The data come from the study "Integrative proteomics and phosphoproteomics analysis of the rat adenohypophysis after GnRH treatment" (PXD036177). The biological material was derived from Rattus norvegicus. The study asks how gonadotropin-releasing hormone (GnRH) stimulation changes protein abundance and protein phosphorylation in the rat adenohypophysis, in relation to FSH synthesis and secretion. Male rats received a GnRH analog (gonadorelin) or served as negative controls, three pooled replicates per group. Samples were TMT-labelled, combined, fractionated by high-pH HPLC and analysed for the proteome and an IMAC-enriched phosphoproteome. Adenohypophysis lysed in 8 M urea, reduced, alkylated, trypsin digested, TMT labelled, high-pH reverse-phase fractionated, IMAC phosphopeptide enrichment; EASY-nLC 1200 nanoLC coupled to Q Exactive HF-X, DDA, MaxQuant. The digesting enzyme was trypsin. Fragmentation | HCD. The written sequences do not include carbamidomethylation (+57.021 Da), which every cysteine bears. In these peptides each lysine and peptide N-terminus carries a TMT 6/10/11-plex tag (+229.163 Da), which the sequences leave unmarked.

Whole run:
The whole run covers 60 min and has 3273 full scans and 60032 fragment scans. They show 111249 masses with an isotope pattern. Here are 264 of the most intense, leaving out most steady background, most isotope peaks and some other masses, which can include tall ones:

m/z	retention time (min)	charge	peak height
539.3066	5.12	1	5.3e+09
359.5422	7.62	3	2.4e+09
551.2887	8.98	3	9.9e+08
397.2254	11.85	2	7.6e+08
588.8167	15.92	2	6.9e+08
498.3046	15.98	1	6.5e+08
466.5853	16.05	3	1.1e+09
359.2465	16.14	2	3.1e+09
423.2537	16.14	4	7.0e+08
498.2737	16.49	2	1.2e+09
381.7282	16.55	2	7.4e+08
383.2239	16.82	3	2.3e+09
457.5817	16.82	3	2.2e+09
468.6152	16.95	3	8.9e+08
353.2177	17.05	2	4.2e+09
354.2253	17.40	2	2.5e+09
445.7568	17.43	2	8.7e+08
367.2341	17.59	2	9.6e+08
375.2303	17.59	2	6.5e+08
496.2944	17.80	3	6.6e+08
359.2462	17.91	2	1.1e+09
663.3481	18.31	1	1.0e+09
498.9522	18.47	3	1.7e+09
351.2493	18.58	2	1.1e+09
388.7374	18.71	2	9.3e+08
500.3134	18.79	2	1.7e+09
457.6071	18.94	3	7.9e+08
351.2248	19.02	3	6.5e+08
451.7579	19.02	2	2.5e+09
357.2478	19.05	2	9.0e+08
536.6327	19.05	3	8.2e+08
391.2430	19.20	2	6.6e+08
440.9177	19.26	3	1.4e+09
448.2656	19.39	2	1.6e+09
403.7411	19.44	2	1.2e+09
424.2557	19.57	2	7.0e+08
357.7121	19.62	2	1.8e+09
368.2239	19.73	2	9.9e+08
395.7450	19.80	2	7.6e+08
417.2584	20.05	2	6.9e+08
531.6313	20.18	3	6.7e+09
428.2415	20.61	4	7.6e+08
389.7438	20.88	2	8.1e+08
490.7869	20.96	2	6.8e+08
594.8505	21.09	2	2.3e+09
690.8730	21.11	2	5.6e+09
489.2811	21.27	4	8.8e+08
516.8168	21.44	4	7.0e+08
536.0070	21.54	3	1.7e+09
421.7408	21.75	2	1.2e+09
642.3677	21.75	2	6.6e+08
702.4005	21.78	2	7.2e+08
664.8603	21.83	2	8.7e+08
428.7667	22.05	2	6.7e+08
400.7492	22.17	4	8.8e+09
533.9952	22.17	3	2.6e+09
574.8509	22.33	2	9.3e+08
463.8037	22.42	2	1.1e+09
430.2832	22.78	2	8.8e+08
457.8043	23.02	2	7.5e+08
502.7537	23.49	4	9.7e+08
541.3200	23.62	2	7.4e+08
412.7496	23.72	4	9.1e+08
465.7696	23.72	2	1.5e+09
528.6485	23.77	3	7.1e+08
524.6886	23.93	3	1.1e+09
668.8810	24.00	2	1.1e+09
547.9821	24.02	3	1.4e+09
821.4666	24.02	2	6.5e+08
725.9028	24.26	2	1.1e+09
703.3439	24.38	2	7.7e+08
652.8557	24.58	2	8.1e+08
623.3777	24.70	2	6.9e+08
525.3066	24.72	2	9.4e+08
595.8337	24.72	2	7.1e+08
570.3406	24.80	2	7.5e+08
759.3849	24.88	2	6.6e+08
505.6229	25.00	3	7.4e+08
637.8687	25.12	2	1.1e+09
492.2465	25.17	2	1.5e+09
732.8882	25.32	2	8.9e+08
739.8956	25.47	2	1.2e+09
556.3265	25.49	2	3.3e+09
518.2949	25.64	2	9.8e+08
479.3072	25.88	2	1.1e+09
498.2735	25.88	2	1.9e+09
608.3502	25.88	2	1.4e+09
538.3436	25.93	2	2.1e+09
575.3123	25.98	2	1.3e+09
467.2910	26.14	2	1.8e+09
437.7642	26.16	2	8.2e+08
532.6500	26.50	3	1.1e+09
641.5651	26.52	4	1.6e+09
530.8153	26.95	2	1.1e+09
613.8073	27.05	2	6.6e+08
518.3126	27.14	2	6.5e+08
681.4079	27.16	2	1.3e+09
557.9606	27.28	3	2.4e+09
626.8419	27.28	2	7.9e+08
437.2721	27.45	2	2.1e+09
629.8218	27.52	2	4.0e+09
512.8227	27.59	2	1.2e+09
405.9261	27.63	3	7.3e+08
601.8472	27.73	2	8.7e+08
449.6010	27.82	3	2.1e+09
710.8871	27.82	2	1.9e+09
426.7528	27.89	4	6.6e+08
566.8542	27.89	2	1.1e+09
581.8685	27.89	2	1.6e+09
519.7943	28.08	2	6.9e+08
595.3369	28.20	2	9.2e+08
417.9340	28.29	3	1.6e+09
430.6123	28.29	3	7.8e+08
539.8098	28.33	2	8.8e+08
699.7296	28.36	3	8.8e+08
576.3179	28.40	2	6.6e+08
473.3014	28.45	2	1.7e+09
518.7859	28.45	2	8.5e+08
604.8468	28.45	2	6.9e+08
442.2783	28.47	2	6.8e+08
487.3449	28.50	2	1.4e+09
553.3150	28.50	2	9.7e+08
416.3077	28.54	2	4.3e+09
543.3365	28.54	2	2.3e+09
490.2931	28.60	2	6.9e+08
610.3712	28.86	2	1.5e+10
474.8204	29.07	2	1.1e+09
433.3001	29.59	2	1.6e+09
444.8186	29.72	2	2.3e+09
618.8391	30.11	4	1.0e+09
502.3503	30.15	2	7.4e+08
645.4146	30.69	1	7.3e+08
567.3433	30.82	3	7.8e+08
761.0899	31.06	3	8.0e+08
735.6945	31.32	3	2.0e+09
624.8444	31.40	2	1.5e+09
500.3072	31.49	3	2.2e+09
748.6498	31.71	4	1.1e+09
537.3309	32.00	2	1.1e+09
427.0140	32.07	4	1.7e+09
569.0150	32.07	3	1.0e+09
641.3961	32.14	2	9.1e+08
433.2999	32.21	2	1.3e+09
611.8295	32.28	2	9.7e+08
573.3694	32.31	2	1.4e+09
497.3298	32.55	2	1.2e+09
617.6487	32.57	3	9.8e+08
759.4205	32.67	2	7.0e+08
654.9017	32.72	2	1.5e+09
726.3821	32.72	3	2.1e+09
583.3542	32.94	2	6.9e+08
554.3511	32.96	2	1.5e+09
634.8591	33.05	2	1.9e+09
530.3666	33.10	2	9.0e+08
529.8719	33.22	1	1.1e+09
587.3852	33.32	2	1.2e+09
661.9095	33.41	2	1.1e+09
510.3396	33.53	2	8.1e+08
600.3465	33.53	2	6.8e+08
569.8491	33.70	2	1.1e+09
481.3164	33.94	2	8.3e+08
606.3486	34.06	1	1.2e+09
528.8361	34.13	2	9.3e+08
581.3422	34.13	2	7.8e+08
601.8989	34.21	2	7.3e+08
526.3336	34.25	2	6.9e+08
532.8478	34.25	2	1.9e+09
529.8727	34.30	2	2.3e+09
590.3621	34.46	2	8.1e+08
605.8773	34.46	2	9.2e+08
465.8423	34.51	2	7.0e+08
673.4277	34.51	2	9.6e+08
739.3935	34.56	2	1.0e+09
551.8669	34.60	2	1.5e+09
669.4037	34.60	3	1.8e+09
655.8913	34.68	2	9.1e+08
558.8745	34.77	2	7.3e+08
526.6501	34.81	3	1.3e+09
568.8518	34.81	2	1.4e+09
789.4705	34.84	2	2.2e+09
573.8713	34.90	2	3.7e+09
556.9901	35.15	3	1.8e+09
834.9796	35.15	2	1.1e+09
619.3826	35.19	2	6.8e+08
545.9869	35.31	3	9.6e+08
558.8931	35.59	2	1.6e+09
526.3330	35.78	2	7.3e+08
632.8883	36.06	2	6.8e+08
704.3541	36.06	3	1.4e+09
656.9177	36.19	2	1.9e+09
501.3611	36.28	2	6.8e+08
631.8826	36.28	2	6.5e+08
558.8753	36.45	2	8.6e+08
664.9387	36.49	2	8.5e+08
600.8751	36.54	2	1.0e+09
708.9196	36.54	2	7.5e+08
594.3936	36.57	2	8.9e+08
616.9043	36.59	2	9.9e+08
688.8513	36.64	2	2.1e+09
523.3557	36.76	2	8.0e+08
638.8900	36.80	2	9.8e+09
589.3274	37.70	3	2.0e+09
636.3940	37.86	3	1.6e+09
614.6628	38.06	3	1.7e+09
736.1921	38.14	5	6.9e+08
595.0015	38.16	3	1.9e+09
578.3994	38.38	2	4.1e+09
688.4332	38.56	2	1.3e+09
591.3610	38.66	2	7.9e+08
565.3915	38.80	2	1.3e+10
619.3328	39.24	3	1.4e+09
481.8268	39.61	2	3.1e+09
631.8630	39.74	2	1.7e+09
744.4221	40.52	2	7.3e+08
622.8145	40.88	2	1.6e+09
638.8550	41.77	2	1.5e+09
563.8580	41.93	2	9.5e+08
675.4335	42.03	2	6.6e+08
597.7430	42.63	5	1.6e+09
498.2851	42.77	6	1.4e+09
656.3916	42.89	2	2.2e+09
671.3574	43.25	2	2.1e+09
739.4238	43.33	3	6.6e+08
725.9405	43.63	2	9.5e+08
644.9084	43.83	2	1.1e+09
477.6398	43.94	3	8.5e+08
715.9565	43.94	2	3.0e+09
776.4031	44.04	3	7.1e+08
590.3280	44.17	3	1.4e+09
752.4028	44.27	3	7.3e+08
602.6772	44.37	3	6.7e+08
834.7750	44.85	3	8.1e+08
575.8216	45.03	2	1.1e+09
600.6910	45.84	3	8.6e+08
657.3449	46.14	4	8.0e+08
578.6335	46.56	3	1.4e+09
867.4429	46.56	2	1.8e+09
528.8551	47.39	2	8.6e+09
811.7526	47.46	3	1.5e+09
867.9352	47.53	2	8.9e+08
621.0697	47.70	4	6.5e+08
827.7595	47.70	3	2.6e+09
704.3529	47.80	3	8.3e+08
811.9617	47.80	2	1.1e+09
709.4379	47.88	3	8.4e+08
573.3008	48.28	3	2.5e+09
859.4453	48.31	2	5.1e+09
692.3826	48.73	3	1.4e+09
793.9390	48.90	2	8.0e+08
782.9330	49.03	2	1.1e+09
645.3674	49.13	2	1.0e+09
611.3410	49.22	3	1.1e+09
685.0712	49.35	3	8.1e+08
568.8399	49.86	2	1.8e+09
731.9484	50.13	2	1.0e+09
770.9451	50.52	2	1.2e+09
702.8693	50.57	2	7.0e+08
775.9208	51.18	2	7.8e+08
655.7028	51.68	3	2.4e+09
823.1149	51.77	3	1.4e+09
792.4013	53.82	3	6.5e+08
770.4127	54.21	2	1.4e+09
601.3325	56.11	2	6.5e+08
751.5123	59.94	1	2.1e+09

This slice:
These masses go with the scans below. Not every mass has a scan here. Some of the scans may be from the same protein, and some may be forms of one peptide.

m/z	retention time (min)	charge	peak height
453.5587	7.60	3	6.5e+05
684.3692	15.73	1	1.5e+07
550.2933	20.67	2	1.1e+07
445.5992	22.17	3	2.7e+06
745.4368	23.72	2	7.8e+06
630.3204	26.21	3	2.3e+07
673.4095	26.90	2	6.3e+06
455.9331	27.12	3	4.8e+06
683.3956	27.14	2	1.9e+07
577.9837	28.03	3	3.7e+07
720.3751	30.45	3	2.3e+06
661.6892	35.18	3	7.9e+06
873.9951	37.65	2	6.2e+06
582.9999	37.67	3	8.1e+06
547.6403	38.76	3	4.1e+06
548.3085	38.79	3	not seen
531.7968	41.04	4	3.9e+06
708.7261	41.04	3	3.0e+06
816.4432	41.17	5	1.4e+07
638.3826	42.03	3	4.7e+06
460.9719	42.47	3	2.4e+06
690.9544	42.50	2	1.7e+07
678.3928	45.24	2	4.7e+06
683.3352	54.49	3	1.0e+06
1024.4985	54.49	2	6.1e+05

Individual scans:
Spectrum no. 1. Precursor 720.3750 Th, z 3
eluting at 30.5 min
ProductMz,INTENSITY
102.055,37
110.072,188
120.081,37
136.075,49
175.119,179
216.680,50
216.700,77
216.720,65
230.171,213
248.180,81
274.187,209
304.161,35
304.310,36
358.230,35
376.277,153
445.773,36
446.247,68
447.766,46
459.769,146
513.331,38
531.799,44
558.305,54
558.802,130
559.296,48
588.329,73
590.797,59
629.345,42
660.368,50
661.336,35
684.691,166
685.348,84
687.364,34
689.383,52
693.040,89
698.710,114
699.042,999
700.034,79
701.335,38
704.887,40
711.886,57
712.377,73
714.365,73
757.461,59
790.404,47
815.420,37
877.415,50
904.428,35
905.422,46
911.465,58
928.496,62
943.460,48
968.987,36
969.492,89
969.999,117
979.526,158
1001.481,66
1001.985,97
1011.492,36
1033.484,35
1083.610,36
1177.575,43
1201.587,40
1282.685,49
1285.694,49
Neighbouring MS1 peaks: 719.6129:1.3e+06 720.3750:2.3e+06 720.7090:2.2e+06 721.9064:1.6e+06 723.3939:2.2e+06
Shortlist:
1. TDKDM[+15.9949]DGYVSGLEVR - 90%
From: Epidermal growth factor receptor substrate 15 (Eps15, A7BFV9)
Fragment annotation:
imm. E	102.055
imm. Y	136.075
y1	175.119
intact tag	230.171
y2	274.187
b2	446.247
b4++	459.769
b6++	590.797
y6	660.368
precursor-CH4SO+++	699.042
precursor-H2O+++	714.365
b13++	943.460
y9	979.526

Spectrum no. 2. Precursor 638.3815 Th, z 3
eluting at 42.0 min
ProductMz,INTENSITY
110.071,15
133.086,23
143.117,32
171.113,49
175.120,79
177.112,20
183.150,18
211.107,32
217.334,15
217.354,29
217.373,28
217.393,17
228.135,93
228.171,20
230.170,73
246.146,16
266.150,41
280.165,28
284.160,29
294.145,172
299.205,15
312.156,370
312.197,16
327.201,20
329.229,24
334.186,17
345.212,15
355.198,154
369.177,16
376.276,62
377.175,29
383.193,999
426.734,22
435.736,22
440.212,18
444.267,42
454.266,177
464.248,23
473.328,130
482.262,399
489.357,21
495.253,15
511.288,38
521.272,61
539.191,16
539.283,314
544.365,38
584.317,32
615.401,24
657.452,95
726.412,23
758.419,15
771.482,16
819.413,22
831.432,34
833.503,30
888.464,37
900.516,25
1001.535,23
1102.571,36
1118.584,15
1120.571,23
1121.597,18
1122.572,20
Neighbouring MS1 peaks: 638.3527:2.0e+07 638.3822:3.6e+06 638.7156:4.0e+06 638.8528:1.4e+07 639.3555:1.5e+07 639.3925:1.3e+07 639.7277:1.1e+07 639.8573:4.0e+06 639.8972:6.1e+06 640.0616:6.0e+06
Shortlist:
1. HYGITSPISLAAPK - 90%
From: Poly(A) polymerase (Papola, A0A8I6A6U9)
Fragment annotation:
imm. H	110.071
intact tag	230.170
y1	376.276
b6-H2O++	435.736
y2	473.328
y3	544.365
b9-H2O++	584.317
y4	615.401

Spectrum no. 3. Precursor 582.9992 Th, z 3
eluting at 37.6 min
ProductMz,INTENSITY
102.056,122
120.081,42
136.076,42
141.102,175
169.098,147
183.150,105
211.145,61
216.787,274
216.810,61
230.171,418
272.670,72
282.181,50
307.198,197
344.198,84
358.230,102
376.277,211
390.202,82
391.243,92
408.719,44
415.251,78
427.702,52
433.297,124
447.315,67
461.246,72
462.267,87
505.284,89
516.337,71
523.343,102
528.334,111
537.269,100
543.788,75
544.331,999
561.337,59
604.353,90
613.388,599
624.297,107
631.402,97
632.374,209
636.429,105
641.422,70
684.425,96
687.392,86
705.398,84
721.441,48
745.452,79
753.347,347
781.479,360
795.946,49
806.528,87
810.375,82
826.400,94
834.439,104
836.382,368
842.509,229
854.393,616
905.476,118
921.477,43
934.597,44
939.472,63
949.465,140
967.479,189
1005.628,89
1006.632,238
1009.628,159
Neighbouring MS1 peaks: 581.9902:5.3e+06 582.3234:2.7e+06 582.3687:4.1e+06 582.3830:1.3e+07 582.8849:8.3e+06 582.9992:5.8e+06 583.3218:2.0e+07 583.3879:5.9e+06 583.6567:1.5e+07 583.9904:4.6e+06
Shortlist:
1. SSTVTEAPIAVVTSR - 90%
From: Serine/threonine-protein kinase Nek9 (Nek9, A0A8I6AQL7)
Fragment annotation:
imm. E	102.056
intact tag	230.171
y4	462.267
b3	505.284
y5	561.337
b4	604.353
y6	632.374
b5-H2O	687.392
b5	705.398
y7	745.452
b6	834.439
y8	842.509
b7	905.476

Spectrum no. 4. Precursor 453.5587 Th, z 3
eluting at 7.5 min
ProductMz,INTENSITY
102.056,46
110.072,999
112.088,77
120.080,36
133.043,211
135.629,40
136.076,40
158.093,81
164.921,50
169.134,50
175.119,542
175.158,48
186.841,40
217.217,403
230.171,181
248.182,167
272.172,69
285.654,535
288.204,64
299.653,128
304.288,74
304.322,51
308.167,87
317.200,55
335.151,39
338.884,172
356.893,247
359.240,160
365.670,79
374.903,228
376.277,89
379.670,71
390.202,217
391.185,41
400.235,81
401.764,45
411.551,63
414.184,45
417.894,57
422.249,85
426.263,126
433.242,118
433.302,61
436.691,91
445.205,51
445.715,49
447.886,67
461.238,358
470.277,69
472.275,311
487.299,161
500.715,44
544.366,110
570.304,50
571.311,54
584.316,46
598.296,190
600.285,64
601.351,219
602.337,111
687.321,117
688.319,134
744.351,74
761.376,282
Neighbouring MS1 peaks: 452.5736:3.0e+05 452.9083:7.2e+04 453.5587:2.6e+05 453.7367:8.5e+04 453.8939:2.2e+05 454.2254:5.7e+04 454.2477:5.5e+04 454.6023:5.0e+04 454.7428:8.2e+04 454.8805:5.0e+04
Shortlist:
1. CAHCNQAIR - 99%
From: PDZ and LIM domain protein 5 (Pdlim5, Q62920)
Fragment annotation:
imm. H	110.072
imm. R-NH3	112.088
imm. C(cam)	133.043
y1-NH3	158.093
y1	175.119
intact tag	230.171
y2	288.204
b3++	299.653
y3	359.240
b4++	379.670
b1	390.202
a2	433.242
b5++	436.691
precursor-NH3+++	447.886
b2	461.238
y4-NH3	470.277
y4	487.299
b6++	500.715
a3	570.304
y5-NH3	584.316
b3	598.296
y5	601.351
y6-NH3	744.351
y6	761.376

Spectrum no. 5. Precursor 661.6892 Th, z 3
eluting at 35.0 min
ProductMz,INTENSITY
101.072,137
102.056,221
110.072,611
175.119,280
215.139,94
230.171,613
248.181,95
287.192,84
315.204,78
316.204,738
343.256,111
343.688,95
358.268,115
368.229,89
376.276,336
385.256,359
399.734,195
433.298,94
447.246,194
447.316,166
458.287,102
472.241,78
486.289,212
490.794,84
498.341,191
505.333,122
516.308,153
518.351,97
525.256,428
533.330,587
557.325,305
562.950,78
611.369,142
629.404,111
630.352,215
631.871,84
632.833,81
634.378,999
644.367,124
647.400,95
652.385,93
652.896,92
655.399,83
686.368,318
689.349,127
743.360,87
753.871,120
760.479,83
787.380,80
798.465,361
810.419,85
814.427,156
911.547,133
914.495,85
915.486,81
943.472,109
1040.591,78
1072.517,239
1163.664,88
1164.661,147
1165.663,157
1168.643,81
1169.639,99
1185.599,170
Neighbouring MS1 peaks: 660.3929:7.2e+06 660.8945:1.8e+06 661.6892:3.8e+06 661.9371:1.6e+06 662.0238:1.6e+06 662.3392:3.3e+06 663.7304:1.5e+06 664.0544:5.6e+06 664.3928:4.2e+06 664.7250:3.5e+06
Shortlist:
1. AGGAAEQEELHYIPIR - 99%
From: Serine/threonine-protein kinase Nek9 (Nek9, A0A8I6AQL7)
Fragment annotation:
imm. Q	101.072
imm. E	102.056
imm. H	110.072
y1	175.119
intact tag	230.171
y3-NH3	368.229
y3	385.256
y6++	399.734
b4	486.289
y4	498.341
b5	557.325
b6	686.368
b12++	743.360
y6	798.465
b7	814.427
y7	911.547
b8	943.472
y8	1040.591
b9	1072.517
y9	1169.639
b10	1185.599

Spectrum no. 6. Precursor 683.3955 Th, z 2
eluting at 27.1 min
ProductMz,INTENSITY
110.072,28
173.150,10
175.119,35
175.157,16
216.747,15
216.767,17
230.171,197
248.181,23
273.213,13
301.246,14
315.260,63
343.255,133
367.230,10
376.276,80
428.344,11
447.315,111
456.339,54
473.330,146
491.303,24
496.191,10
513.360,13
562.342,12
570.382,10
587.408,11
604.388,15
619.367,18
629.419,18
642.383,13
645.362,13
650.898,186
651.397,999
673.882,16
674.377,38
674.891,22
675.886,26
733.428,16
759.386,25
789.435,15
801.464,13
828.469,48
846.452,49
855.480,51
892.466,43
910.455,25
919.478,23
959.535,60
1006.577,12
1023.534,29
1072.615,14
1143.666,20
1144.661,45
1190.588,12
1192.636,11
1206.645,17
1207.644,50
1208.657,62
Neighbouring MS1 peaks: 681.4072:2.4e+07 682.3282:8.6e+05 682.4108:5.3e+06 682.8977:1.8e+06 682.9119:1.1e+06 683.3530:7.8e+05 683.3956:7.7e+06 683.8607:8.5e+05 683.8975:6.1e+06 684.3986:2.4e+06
Shortlist:
1. IIGGSM[+15.9949]DAK - 99%
From: Haptoglobin (Hp, P06866)
Fragment annotation:
intact tag	230.171
a1	315.260
b1	343.255
y1	376.276
a2	428.344
y2	447.315
b2	456.339
b3	513.360
y3	562.342
b4	570.382
precursor-CH4SO++	651.397
y6-CH4SO	789.435
y7-CH4SO	846.452
b7-CH4SO	855.480
y7	910.455
b7	919.478
y8-CH4SO	959.535
y8	1023.534

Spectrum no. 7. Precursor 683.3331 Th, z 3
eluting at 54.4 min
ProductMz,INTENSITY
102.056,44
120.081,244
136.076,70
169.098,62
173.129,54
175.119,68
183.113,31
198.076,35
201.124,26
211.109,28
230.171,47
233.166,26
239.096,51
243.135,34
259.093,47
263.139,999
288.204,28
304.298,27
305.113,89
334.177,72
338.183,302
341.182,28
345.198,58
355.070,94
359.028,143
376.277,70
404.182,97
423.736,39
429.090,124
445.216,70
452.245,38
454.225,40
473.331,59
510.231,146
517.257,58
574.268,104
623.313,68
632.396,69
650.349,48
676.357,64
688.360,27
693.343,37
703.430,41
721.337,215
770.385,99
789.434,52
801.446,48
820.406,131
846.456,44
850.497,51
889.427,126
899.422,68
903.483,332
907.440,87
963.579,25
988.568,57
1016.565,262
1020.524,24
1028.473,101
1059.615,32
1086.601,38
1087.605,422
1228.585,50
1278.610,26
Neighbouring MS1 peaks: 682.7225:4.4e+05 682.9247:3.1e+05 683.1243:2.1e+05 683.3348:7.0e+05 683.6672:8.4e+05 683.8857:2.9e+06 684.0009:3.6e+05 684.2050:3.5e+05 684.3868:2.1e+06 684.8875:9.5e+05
Shortlist:
1. N[+0.9840]GDGFVSLEEFLGDYR - 99%
From: Reticulocalbin-2 (Rcn2, Q62703)
Fragment annotation:
imm. E	102.056
imm. F	120.081
imm. Y	136.076
y1	175.119
intact tag	230.171
FVS internal	334.177
y2	338.183
b1	345.198
y4	510.231
b4	574.268
y5	623.313
a5	693.343
b5	721.337
y6	770.385
b6	820.406
b7-H2O	889.427
y7	899.422
b7	907.440
b8	1020.524
y8	1028.473
y10	1228.585
b10	1278.610

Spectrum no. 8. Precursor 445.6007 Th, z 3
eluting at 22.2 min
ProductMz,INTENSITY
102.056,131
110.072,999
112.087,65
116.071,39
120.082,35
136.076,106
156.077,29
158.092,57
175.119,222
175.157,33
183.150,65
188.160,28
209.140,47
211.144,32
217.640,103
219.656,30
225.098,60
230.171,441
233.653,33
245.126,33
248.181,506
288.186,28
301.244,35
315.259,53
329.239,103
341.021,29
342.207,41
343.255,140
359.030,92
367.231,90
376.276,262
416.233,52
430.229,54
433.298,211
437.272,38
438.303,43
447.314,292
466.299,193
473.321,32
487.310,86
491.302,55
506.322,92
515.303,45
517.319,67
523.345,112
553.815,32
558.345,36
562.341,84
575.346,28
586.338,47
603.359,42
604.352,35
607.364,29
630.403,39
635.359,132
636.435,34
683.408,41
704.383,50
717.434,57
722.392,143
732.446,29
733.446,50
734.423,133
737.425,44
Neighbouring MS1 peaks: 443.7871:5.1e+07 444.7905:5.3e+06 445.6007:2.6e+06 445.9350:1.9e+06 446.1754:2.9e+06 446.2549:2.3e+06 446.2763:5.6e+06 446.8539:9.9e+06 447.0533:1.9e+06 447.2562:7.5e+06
Shortlist:
1. MRLTSSVRR - 30%
From: Methenyltetrahydrofolate synthase domain-containing protein (Mthfsd, A0ABK0LWI4), if the peptide is right
Fragment annotation:
imm. R-NH3	112.087
y1-NH3	158.092
y1	175.119
intact tag	230.171
b2	517.319
y5-H2O	586.338
y5	604.352
b3	630.403

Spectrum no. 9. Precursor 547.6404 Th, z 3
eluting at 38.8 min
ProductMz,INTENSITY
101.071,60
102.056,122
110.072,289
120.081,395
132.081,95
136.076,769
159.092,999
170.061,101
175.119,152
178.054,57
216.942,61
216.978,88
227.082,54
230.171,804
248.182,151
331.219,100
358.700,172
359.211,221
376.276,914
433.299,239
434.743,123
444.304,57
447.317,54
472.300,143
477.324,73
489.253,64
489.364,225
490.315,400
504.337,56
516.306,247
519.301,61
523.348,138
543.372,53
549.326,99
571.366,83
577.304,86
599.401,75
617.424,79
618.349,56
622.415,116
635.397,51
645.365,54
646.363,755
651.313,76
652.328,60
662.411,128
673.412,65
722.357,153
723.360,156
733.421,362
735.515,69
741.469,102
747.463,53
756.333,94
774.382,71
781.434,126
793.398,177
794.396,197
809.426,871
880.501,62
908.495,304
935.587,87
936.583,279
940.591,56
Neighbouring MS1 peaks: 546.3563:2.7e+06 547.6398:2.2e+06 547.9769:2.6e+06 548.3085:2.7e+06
Shortlist:
1. TSEVYVWGGGK - 85%
From: Serine/threonine-protein kinase Nek9 (Nek9, A0A8I6AQL7)
Fragment annotation:
imm. E	102.056
imm. Y	136.076
imm. W	159.092
intact tag	230.171
b1	331.219
y5-NH3++	358.700
y1	376.276
y2	433.299
y3	490.315
a3	519.301
b4	646.363
y5	733.421
a5	781.434
b5	809.426
a6	880.501
b6	908.495

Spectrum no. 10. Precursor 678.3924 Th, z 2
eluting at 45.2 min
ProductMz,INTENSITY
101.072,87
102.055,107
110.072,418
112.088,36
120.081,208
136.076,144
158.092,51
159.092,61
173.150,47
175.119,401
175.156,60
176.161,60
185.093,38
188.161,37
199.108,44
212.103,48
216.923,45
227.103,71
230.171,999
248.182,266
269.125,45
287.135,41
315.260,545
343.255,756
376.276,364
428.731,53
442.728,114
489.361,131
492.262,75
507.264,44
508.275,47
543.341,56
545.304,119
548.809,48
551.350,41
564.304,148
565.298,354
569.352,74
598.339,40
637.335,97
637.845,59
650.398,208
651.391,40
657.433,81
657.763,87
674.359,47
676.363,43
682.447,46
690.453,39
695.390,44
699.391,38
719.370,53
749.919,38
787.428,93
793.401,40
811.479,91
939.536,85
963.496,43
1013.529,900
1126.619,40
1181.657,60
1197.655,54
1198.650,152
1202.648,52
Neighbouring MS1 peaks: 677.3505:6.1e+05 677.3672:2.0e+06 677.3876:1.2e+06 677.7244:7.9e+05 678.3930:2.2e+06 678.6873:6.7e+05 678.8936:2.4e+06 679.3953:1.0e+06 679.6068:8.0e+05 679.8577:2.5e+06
Shortlist:
1. IPELEQLER - 99%
From: UTP6 small subunit processome component (Utp6, F1M805)
Fragment annotation:
imm. Q	101.072
imm. E	102.055
imm. R-NH3	112.088
y1-NH3	158.092
y1	175.119
intact tag	230.171
y2-NH3	287.135
a1	315.260
b1	343.255
y8++	507.264
y4	545.304
b3	569.352
y6	787.428
b5	811.479
b6	939.536
y8	1013.529
b8	1181.657

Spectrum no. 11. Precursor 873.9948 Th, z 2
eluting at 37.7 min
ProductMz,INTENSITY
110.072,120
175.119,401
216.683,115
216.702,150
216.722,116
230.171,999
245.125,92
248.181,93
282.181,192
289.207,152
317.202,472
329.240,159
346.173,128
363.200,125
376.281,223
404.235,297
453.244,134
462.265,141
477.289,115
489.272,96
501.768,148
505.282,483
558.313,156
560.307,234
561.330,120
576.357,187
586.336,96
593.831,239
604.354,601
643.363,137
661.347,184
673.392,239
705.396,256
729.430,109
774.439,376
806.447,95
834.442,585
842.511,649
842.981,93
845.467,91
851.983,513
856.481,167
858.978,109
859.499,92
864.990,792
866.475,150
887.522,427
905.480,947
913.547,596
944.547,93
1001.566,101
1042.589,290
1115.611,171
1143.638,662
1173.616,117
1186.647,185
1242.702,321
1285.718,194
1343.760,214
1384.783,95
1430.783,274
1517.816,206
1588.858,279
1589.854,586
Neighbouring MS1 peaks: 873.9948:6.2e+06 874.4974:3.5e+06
Same neutral mass as scan 3, in a different charge state and at about the same time. Recurring here: scan 3's b3, b4, b5, b6, b7, y4, y5 and y8.
Shortlist:
1. SSTVTEAPIAVVTSR - 99%
From: Serine/threonine-protein kinase Nek9 (Nek9, A0A8I6AQL7)
Fragment annotation:
y1	175.119
intact tag	230.171
y2-NH3	245.125
API internal	282.181
a1	289.207
b1	317.202
y3-NH3	346.173
y3	363.200
b2	404.235
y4	462.265
a3	477.289
b3	505.282
y5	561.330
a4	576.357
b4-H2O	586.336
b4	604.354
b5	705.396
a6	806.447
b6	834.442
y8	842.511
precursor-H2O++	864.990
b7	905.480
y9	913.547
y10	1042.589
b9	1115.611
y11	1143.638
b10	1186.647
y12	1242.702
b11	1285.718
y13	1343.760
b12	1384.783
y14	1430.783

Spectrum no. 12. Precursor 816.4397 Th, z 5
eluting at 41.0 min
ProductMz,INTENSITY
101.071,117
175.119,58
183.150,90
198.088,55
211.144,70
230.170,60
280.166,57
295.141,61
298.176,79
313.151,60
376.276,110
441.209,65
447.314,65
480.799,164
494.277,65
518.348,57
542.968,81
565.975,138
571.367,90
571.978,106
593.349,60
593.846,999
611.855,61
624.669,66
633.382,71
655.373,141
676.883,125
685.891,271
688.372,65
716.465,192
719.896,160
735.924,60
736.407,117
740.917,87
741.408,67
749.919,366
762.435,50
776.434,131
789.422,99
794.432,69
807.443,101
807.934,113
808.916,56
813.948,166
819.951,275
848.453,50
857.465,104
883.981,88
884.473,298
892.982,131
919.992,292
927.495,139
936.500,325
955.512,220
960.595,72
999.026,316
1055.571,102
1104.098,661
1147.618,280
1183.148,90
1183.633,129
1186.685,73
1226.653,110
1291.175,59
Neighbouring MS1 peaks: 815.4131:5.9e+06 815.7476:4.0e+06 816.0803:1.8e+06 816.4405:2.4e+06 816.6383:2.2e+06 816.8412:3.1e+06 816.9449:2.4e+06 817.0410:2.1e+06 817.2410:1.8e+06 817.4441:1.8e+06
Shortlist:
1. KANSTPEPSQQSASPLSAAESLESPGSNRPVVAGLR - 99%
From: PDZ and LIM domain protein 5 (Pdlim5, Q62920)
Fragment annotation:
imm. Q	101.071
y1	175.119
PL-CO internal	183.150
PL internal	211.144
intact tag	230.170
SPL-H2O internal	280.166
PSQ-H2O internal	295.141
SPL internal	298.176
PSQ internal	313.151
PSQQ internal	441.209
b5++	480.799
b7++	593.846
y12++	611.855
y13++	655.373
b9-H2O++	676.883
b9++	685.891
y14++	719.896
y22+++	736.407
b10-H2O++	740.917
b10-NH3++	741.408
b10++	749.919
y15++	776.434
b11++	813.948
y16++	819.951
b12-H2O++	848.453
b12++	857.465
b13-H2O++	883.981
y17++	884.473
b13++	892.982
y18++	919.992
b14-H2O++	927.495
b14++	936.500
y19++	955.512
b5	960.595
y20++	999.026
y21++	1055.571
y22++	1104.098
y23++	1147.618
b7	1186.685
y25++	1226.653

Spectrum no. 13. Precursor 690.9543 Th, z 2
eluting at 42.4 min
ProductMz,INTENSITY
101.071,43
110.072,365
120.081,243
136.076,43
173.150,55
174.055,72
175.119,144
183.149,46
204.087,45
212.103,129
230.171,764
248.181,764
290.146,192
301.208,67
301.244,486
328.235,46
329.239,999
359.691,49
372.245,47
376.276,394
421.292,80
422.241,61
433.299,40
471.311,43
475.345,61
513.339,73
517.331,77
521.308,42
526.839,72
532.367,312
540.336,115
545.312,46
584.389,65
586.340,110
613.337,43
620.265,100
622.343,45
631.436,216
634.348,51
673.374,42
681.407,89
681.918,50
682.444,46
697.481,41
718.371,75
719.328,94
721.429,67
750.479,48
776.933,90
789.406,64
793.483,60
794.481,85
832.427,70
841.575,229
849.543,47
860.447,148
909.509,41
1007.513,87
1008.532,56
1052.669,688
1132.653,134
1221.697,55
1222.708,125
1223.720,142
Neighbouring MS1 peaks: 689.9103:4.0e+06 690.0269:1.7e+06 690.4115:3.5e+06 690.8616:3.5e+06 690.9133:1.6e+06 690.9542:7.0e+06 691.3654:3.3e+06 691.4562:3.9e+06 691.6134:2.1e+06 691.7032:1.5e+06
Shortlist:
1. VPNPIVGVK - 99%
From: Poly(A) polymerase (Papola, A0A8I6A6U9)
Fragment annotation:
PN internal	212.103
intact tag	230.171
a1	301.244
b1	329.239
y1	376.276
y6++	421.292
PNPI internal	422.241
y2	475.345
PNPIV internal	521.308
y8++	526.839
y3	532.367
b3	540.336
y4	631.436
precursor-NH3++	682.444
b5	750.479
y6	841.575
b6	849.543
y8	1052.669

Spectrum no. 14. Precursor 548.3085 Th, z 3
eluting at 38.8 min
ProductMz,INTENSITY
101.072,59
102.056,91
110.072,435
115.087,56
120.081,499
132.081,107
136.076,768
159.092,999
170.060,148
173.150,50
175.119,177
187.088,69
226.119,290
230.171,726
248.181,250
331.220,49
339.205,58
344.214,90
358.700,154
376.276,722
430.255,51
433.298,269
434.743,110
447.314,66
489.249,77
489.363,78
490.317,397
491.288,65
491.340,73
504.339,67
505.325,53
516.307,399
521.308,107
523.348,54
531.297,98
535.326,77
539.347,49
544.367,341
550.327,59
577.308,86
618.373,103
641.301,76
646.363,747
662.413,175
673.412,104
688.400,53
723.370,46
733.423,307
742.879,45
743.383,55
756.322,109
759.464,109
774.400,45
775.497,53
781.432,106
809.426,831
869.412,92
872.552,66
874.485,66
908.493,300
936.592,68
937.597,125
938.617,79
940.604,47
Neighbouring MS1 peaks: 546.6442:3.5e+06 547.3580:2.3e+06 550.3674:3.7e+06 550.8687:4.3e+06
Shortlist:
1. TSEVYVWGGGK isolated at M+2 - 99%
From: Serine/threonine-protein kinase Nek9 (Nek9, A0A8I6AQL7)
Fragment annotation:
imm. E	102.056
imm. Y	136.076
imm. W	159.092
intact tag	230.171
b1	331.220
y5-NH3++	358.700
y1	376.276
y2	433.298
y3	490.317
b4	646.363
y5	733.423
a5	781.432
b5	809.426
b6	908.493

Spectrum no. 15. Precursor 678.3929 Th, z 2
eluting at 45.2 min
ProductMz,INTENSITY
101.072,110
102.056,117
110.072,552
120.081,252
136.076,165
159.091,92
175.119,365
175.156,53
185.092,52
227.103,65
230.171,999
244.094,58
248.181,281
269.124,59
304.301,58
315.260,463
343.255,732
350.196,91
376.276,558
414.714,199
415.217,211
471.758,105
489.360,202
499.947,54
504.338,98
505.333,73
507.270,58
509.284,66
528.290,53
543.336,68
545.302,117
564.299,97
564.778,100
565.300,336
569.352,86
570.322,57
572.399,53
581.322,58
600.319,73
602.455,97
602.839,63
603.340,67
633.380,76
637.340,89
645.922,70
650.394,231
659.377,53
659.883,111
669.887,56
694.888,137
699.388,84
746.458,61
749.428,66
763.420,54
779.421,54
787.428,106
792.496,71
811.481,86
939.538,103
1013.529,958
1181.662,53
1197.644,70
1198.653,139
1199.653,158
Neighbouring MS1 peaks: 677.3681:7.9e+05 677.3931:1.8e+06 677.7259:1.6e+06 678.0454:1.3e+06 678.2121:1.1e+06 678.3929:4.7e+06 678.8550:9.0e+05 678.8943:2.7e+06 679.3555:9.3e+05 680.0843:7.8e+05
Same precursor as scan 10 and at about the same time. The peaks in common include scan 10's b5, b6, b8, y1, y4, y6, y8 and y8++.
Shortlist:
1. IPELEQLER - 90%
From: UTP6 small subunit processome component (Utp6, F1M805)
Fragment annotation:
imm. Q	101.072
imm. E	102.056
y1	175.119
intact tag	230.171
a1	315.260
b1	343.255
y8++	507.270
y4	545.302
b3	569.352
y6	787.428
b5	811.481
b6	939.538
y8	1013.529
b8	1181.662

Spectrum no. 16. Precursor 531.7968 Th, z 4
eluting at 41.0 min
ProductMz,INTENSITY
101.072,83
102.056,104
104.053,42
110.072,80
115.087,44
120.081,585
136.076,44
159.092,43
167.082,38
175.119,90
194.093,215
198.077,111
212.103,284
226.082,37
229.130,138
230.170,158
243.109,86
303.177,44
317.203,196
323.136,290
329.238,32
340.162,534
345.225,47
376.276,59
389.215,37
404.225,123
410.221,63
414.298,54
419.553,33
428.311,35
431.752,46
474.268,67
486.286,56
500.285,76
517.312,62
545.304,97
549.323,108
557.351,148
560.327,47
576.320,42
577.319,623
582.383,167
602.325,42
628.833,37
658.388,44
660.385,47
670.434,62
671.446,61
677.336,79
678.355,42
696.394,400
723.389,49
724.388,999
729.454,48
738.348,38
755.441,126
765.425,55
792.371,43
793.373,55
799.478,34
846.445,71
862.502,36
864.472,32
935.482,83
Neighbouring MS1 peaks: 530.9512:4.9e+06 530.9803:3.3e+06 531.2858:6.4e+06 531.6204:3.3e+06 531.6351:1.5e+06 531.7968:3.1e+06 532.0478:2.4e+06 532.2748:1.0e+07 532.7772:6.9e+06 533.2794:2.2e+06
Shortlist:
1. LGPHIDHPCLPLAEAVR - 90%
From: E3 ubiquitin-protein ligase TRIM56 (Trim56, A6J044)
Fragment annotation:
imm. E	102.056
imm. H	110.072
y1	175.119
intact tag	230.170
y3	345.225
b9+++	419.553
b6++	431.752
y4	474.268
b7++	500.285
y5	545.304
y6	658.388
y7	755.441
b6	862.502
Probable second peptide in the scan: VVELEDCITQR, charge 3, m/z 530.95; its peaks: y2 303.177, y3 404.225, b2 428.311, y4 517.312, b3 557.351, b4 670.434, y6 792.371, b5 799.478

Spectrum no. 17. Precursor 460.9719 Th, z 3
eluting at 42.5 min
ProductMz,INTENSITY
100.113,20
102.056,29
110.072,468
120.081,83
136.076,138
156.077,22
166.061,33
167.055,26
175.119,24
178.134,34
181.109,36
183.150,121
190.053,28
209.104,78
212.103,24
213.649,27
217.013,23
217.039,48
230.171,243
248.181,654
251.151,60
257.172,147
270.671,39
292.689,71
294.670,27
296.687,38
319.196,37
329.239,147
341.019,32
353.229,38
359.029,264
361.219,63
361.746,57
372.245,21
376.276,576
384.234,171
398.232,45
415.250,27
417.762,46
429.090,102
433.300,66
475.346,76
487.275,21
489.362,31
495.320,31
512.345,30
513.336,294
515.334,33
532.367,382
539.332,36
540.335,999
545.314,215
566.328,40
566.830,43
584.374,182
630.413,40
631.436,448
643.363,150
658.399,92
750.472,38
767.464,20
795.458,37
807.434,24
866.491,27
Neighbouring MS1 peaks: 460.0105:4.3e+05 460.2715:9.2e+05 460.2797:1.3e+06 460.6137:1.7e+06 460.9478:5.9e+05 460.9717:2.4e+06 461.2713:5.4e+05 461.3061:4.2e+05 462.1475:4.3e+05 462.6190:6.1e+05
The same neutral mass as scan 13, at another charge and at about the same time. Recurring here: that scan's b1, b3, b5, y1, y2, y3 and y4.
Shortlist:
1. VPNPIVGVK - 99%
From: Poly(A) polymerase (Papola, A0A8I6A6U9)
Fragment annotation:
intact tag	230.171
b1	329.239
y1	376.276
y2	475.346
a3	512.345
y3	532.367
b3	540.335
y4	631.436
b5	750.472

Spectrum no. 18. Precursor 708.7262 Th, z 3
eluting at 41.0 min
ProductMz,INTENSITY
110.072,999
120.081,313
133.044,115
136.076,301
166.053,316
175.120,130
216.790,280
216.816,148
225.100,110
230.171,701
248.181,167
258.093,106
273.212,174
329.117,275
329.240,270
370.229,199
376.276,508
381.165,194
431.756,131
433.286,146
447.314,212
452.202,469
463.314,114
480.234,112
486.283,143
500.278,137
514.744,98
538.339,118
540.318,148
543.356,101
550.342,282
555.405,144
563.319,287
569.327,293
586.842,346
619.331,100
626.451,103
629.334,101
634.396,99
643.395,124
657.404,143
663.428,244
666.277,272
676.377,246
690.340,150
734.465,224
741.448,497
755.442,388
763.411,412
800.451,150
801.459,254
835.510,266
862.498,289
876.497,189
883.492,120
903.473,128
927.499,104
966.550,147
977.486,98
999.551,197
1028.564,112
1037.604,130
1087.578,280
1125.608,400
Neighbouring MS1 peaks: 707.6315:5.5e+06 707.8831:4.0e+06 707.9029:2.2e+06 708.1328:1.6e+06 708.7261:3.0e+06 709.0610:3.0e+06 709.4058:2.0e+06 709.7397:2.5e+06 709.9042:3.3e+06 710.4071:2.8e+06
The same neutral mass as scan 16, at another charge and at about the same time. Recurring here: scan 16's b6, b6++, b7++, y1 and y7.
Shortlist:
1. LGPHIDHPCLPLAEAVR - 90%
From: E3 ubiquitin-protein ligase TRIM56 (Trim56, A6J044)
Fragment annotation:
imm. H	110.072
imm. C(cam)	133.044
y1	175.120
intact tag	230.171
b6++	431.756
b7++	500.278
y10++	563.319
b4	634.396
y7	755.442
b6	862.498
b7	999.551
y9	1028.564
y10	1125.608

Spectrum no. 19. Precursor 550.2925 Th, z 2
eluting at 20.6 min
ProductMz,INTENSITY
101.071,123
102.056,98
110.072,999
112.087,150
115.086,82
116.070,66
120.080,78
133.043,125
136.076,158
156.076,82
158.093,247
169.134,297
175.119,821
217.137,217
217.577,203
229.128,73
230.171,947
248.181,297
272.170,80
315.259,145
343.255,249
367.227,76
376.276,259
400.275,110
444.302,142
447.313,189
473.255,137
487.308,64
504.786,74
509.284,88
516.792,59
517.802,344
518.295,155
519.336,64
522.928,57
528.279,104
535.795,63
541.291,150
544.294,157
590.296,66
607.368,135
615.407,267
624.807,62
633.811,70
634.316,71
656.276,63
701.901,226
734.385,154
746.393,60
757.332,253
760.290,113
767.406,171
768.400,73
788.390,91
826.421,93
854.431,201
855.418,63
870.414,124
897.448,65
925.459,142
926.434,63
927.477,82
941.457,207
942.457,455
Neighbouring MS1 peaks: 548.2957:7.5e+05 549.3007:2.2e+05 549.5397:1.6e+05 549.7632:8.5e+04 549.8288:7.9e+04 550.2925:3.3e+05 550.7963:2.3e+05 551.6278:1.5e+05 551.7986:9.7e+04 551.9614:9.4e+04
Shortlist: unidentified

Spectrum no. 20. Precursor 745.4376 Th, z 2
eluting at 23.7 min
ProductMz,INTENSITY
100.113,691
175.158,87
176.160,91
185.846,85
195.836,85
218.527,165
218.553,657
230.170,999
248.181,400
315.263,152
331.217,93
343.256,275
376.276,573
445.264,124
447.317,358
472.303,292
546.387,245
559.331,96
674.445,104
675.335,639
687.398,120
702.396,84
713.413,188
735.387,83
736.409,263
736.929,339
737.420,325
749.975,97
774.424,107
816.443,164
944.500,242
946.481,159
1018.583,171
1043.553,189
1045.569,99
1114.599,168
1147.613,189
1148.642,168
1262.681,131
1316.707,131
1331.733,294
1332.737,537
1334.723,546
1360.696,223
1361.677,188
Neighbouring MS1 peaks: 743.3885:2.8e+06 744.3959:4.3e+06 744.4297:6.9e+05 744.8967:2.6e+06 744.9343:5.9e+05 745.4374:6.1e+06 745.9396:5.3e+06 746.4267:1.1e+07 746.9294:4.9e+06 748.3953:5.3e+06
Shortlist:
1. IESQEQVAK - 99%
From: E3 ubiquitin-protein ligase TRIM56 (Trim56, A6J044)
Fragment annotation:
intact tag	230.170
a1	315.263
b1	343.256
y1	376.276
y2	447.317
b2	472.303
y3	546.387
b3	559.331
y4	674.445
b4	687.398
precursor-NH3++	736.929
b5	816.443
b6	944.500
y7	1018.583
b7	1043.553
b8	1114.599
y8	1147.613

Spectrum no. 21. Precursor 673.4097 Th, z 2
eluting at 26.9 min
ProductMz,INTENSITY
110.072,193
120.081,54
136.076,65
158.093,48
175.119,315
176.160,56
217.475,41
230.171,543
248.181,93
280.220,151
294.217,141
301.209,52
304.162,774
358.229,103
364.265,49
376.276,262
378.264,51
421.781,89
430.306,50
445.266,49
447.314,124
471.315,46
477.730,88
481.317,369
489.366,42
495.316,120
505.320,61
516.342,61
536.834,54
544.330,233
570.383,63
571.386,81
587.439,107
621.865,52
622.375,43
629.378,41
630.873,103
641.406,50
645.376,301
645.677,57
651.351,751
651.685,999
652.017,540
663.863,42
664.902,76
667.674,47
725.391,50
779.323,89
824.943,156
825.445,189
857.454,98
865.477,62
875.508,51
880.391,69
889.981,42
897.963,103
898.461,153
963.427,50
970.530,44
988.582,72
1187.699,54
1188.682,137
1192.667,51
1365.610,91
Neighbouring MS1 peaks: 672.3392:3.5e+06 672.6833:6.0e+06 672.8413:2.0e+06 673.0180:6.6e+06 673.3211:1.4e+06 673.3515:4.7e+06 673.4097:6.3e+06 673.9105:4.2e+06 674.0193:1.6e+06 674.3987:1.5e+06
Shortlist:
1. QLEEQLK - 60%
2. QIEEQIK - 20%
From: Epidermal growth factor receptor substrate 15 (Eps15, A7BFV9), if the peptide is right
Fragment annotation for the first candidate:
intact tag	230.171
b1	358.229
y1	376.276
b2	471.315
y2	489.366
precursor-NH3++	664.902
b5	857.454
y5	875.508
b6	970.530
y6	988.582

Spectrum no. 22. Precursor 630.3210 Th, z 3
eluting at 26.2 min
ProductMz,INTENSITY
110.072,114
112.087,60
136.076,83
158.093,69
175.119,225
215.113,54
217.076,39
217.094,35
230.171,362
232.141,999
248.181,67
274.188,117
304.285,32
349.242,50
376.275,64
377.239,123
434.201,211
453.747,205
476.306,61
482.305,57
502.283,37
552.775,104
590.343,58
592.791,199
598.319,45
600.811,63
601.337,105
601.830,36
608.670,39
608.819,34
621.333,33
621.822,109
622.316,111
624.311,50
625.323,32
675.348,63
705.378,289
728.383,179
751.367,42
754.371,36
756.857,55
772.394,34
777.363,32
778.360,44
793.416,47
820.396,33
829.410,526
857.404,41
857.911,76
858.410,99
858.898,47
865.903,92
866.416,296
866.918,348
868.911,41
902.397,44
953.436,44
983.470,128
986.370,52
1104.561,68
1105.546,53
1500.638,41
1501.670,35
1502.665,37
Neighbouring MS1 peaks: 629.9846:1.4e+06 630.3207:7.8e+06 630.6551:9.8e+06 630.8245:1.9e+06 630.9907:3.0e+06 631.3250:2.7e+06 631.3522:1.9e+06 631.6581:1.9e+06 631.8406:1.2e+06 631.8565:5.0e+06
Shortlist:
1. FVNDYDKDSDGR - 99%
From: Reticulocalbin-2 (Rcn2, Q62703)
Fragment annotation:
imm. R-NH3	112.087
imm. Y	136.076
y1-NH3	158.093
y1	175.119
y2-NH3	215.113
intact tag	230.171
y2	232.141
a1	349.242
b1	377.239
y4	434.201
y6++	453.747
b2	476.306
b3	590.343
y8++	592.791
precursor-H2O+++	624.311
DKDS internal	675.348
b4	705.378
b8++	728.383
y11++	756.857
b10-H2O++	820.396
b10++	829.410
b11++	857.911
b11++ iso1	858.410
b6	983.470

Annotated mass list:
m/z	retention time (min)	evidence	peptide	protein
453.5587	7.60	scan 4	CAHCNQAIR	Pdlim5
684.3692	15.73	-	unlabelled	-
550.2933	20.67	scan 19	unlabelled	-
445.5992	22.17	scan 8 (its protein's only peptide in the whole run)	MRLTSSVRR (only a guess)	Mthfsd, if the peptide is right (rests on one peptide)
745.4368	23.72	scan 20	IESQEQVAK	Trim56
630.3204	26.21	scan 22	FVNDYDKDSDGR	Rcn2
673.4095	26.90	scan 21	QLEEQLK (uncertain)	Eps15, if the peptide is right
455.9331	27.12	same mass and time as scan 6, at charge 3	IIGGSM[+15.9949]DAK	Hp
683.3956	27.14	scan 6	IIGGSM[+15.9949]DAK	Hp
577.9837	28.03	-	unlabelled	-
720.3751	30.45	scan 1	TDKDM[+15.9949]DGYVSGLEVR	Eps15
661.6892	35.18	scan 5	AGGAAEQEELHYIPIR	Nek9
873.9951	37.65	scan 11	SSTVTEAPIAVVTSR	Nek9
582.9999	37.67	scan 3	SSTVTEAPIAVVTSR	Nek9
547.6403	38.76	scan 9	TSEVYVWGGGK	Nek9
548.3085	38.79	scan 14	TSEVYVWGGGK isolated at M+2	Nek9
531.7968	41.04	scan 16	LGPHIDHPCLPLAEAVR	Trim56
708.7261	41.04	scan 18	LGPHIDHPCLPLAEAVR	Trim56
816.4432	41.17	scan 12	KANSTPEPSQQSASPLSAAESLESPGSNRPVVAGLR	Pdlim5
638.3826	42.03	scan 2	HYGITSPISLAAPK	Papola
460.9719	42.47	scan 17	VPNPIVGVK	Papola
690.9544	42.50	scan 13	VPNPIVGVK	Papola
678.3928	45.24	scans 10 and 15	IPELEQLER	Utp6
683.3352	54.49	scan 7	N[+0.9840]GDGFVSLEEFLGDYR	Rcn2
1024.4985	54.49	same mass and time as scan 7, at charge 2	N[+0.9840]GDGFVSLEEFLGDYR	Rcn2

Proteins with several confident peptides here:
- Scans 2, 13 and 17: 2 peptides of Poly(A) polymerase (Papola, A0A8I6A6U9). These scans cover residues 34-47 and 651-659 of its 754 residues.
- Scans 3, 5, 9, 11 and 14: 3 peptides of Serine/threonine-protein kinase Nek9 (Nek9, A0A8I6AQL7). These scans cover residues 40-55 and 330-355 of its 976 residues.
- Scans 4 and 12: 2 peptides of PDZ and LIM domain protein 5 (Pdlim5, Q62920). These scans cover residues 305-340 and 415-423 of its 591 residues.
- Scans 7 and 22: 2 peptides of Reticulocalbin-2 (Rcn2, Q62703). These scans cover residues 204-219 and 238-249 of its 320 residues.
- Scans 16, 18 and 20: 2 peptides of E3 ubiquitin-protein ligase TRIM56 (Trim56, A6J044). These scans cover residues 194-210 and 295-303 of its 734 residues.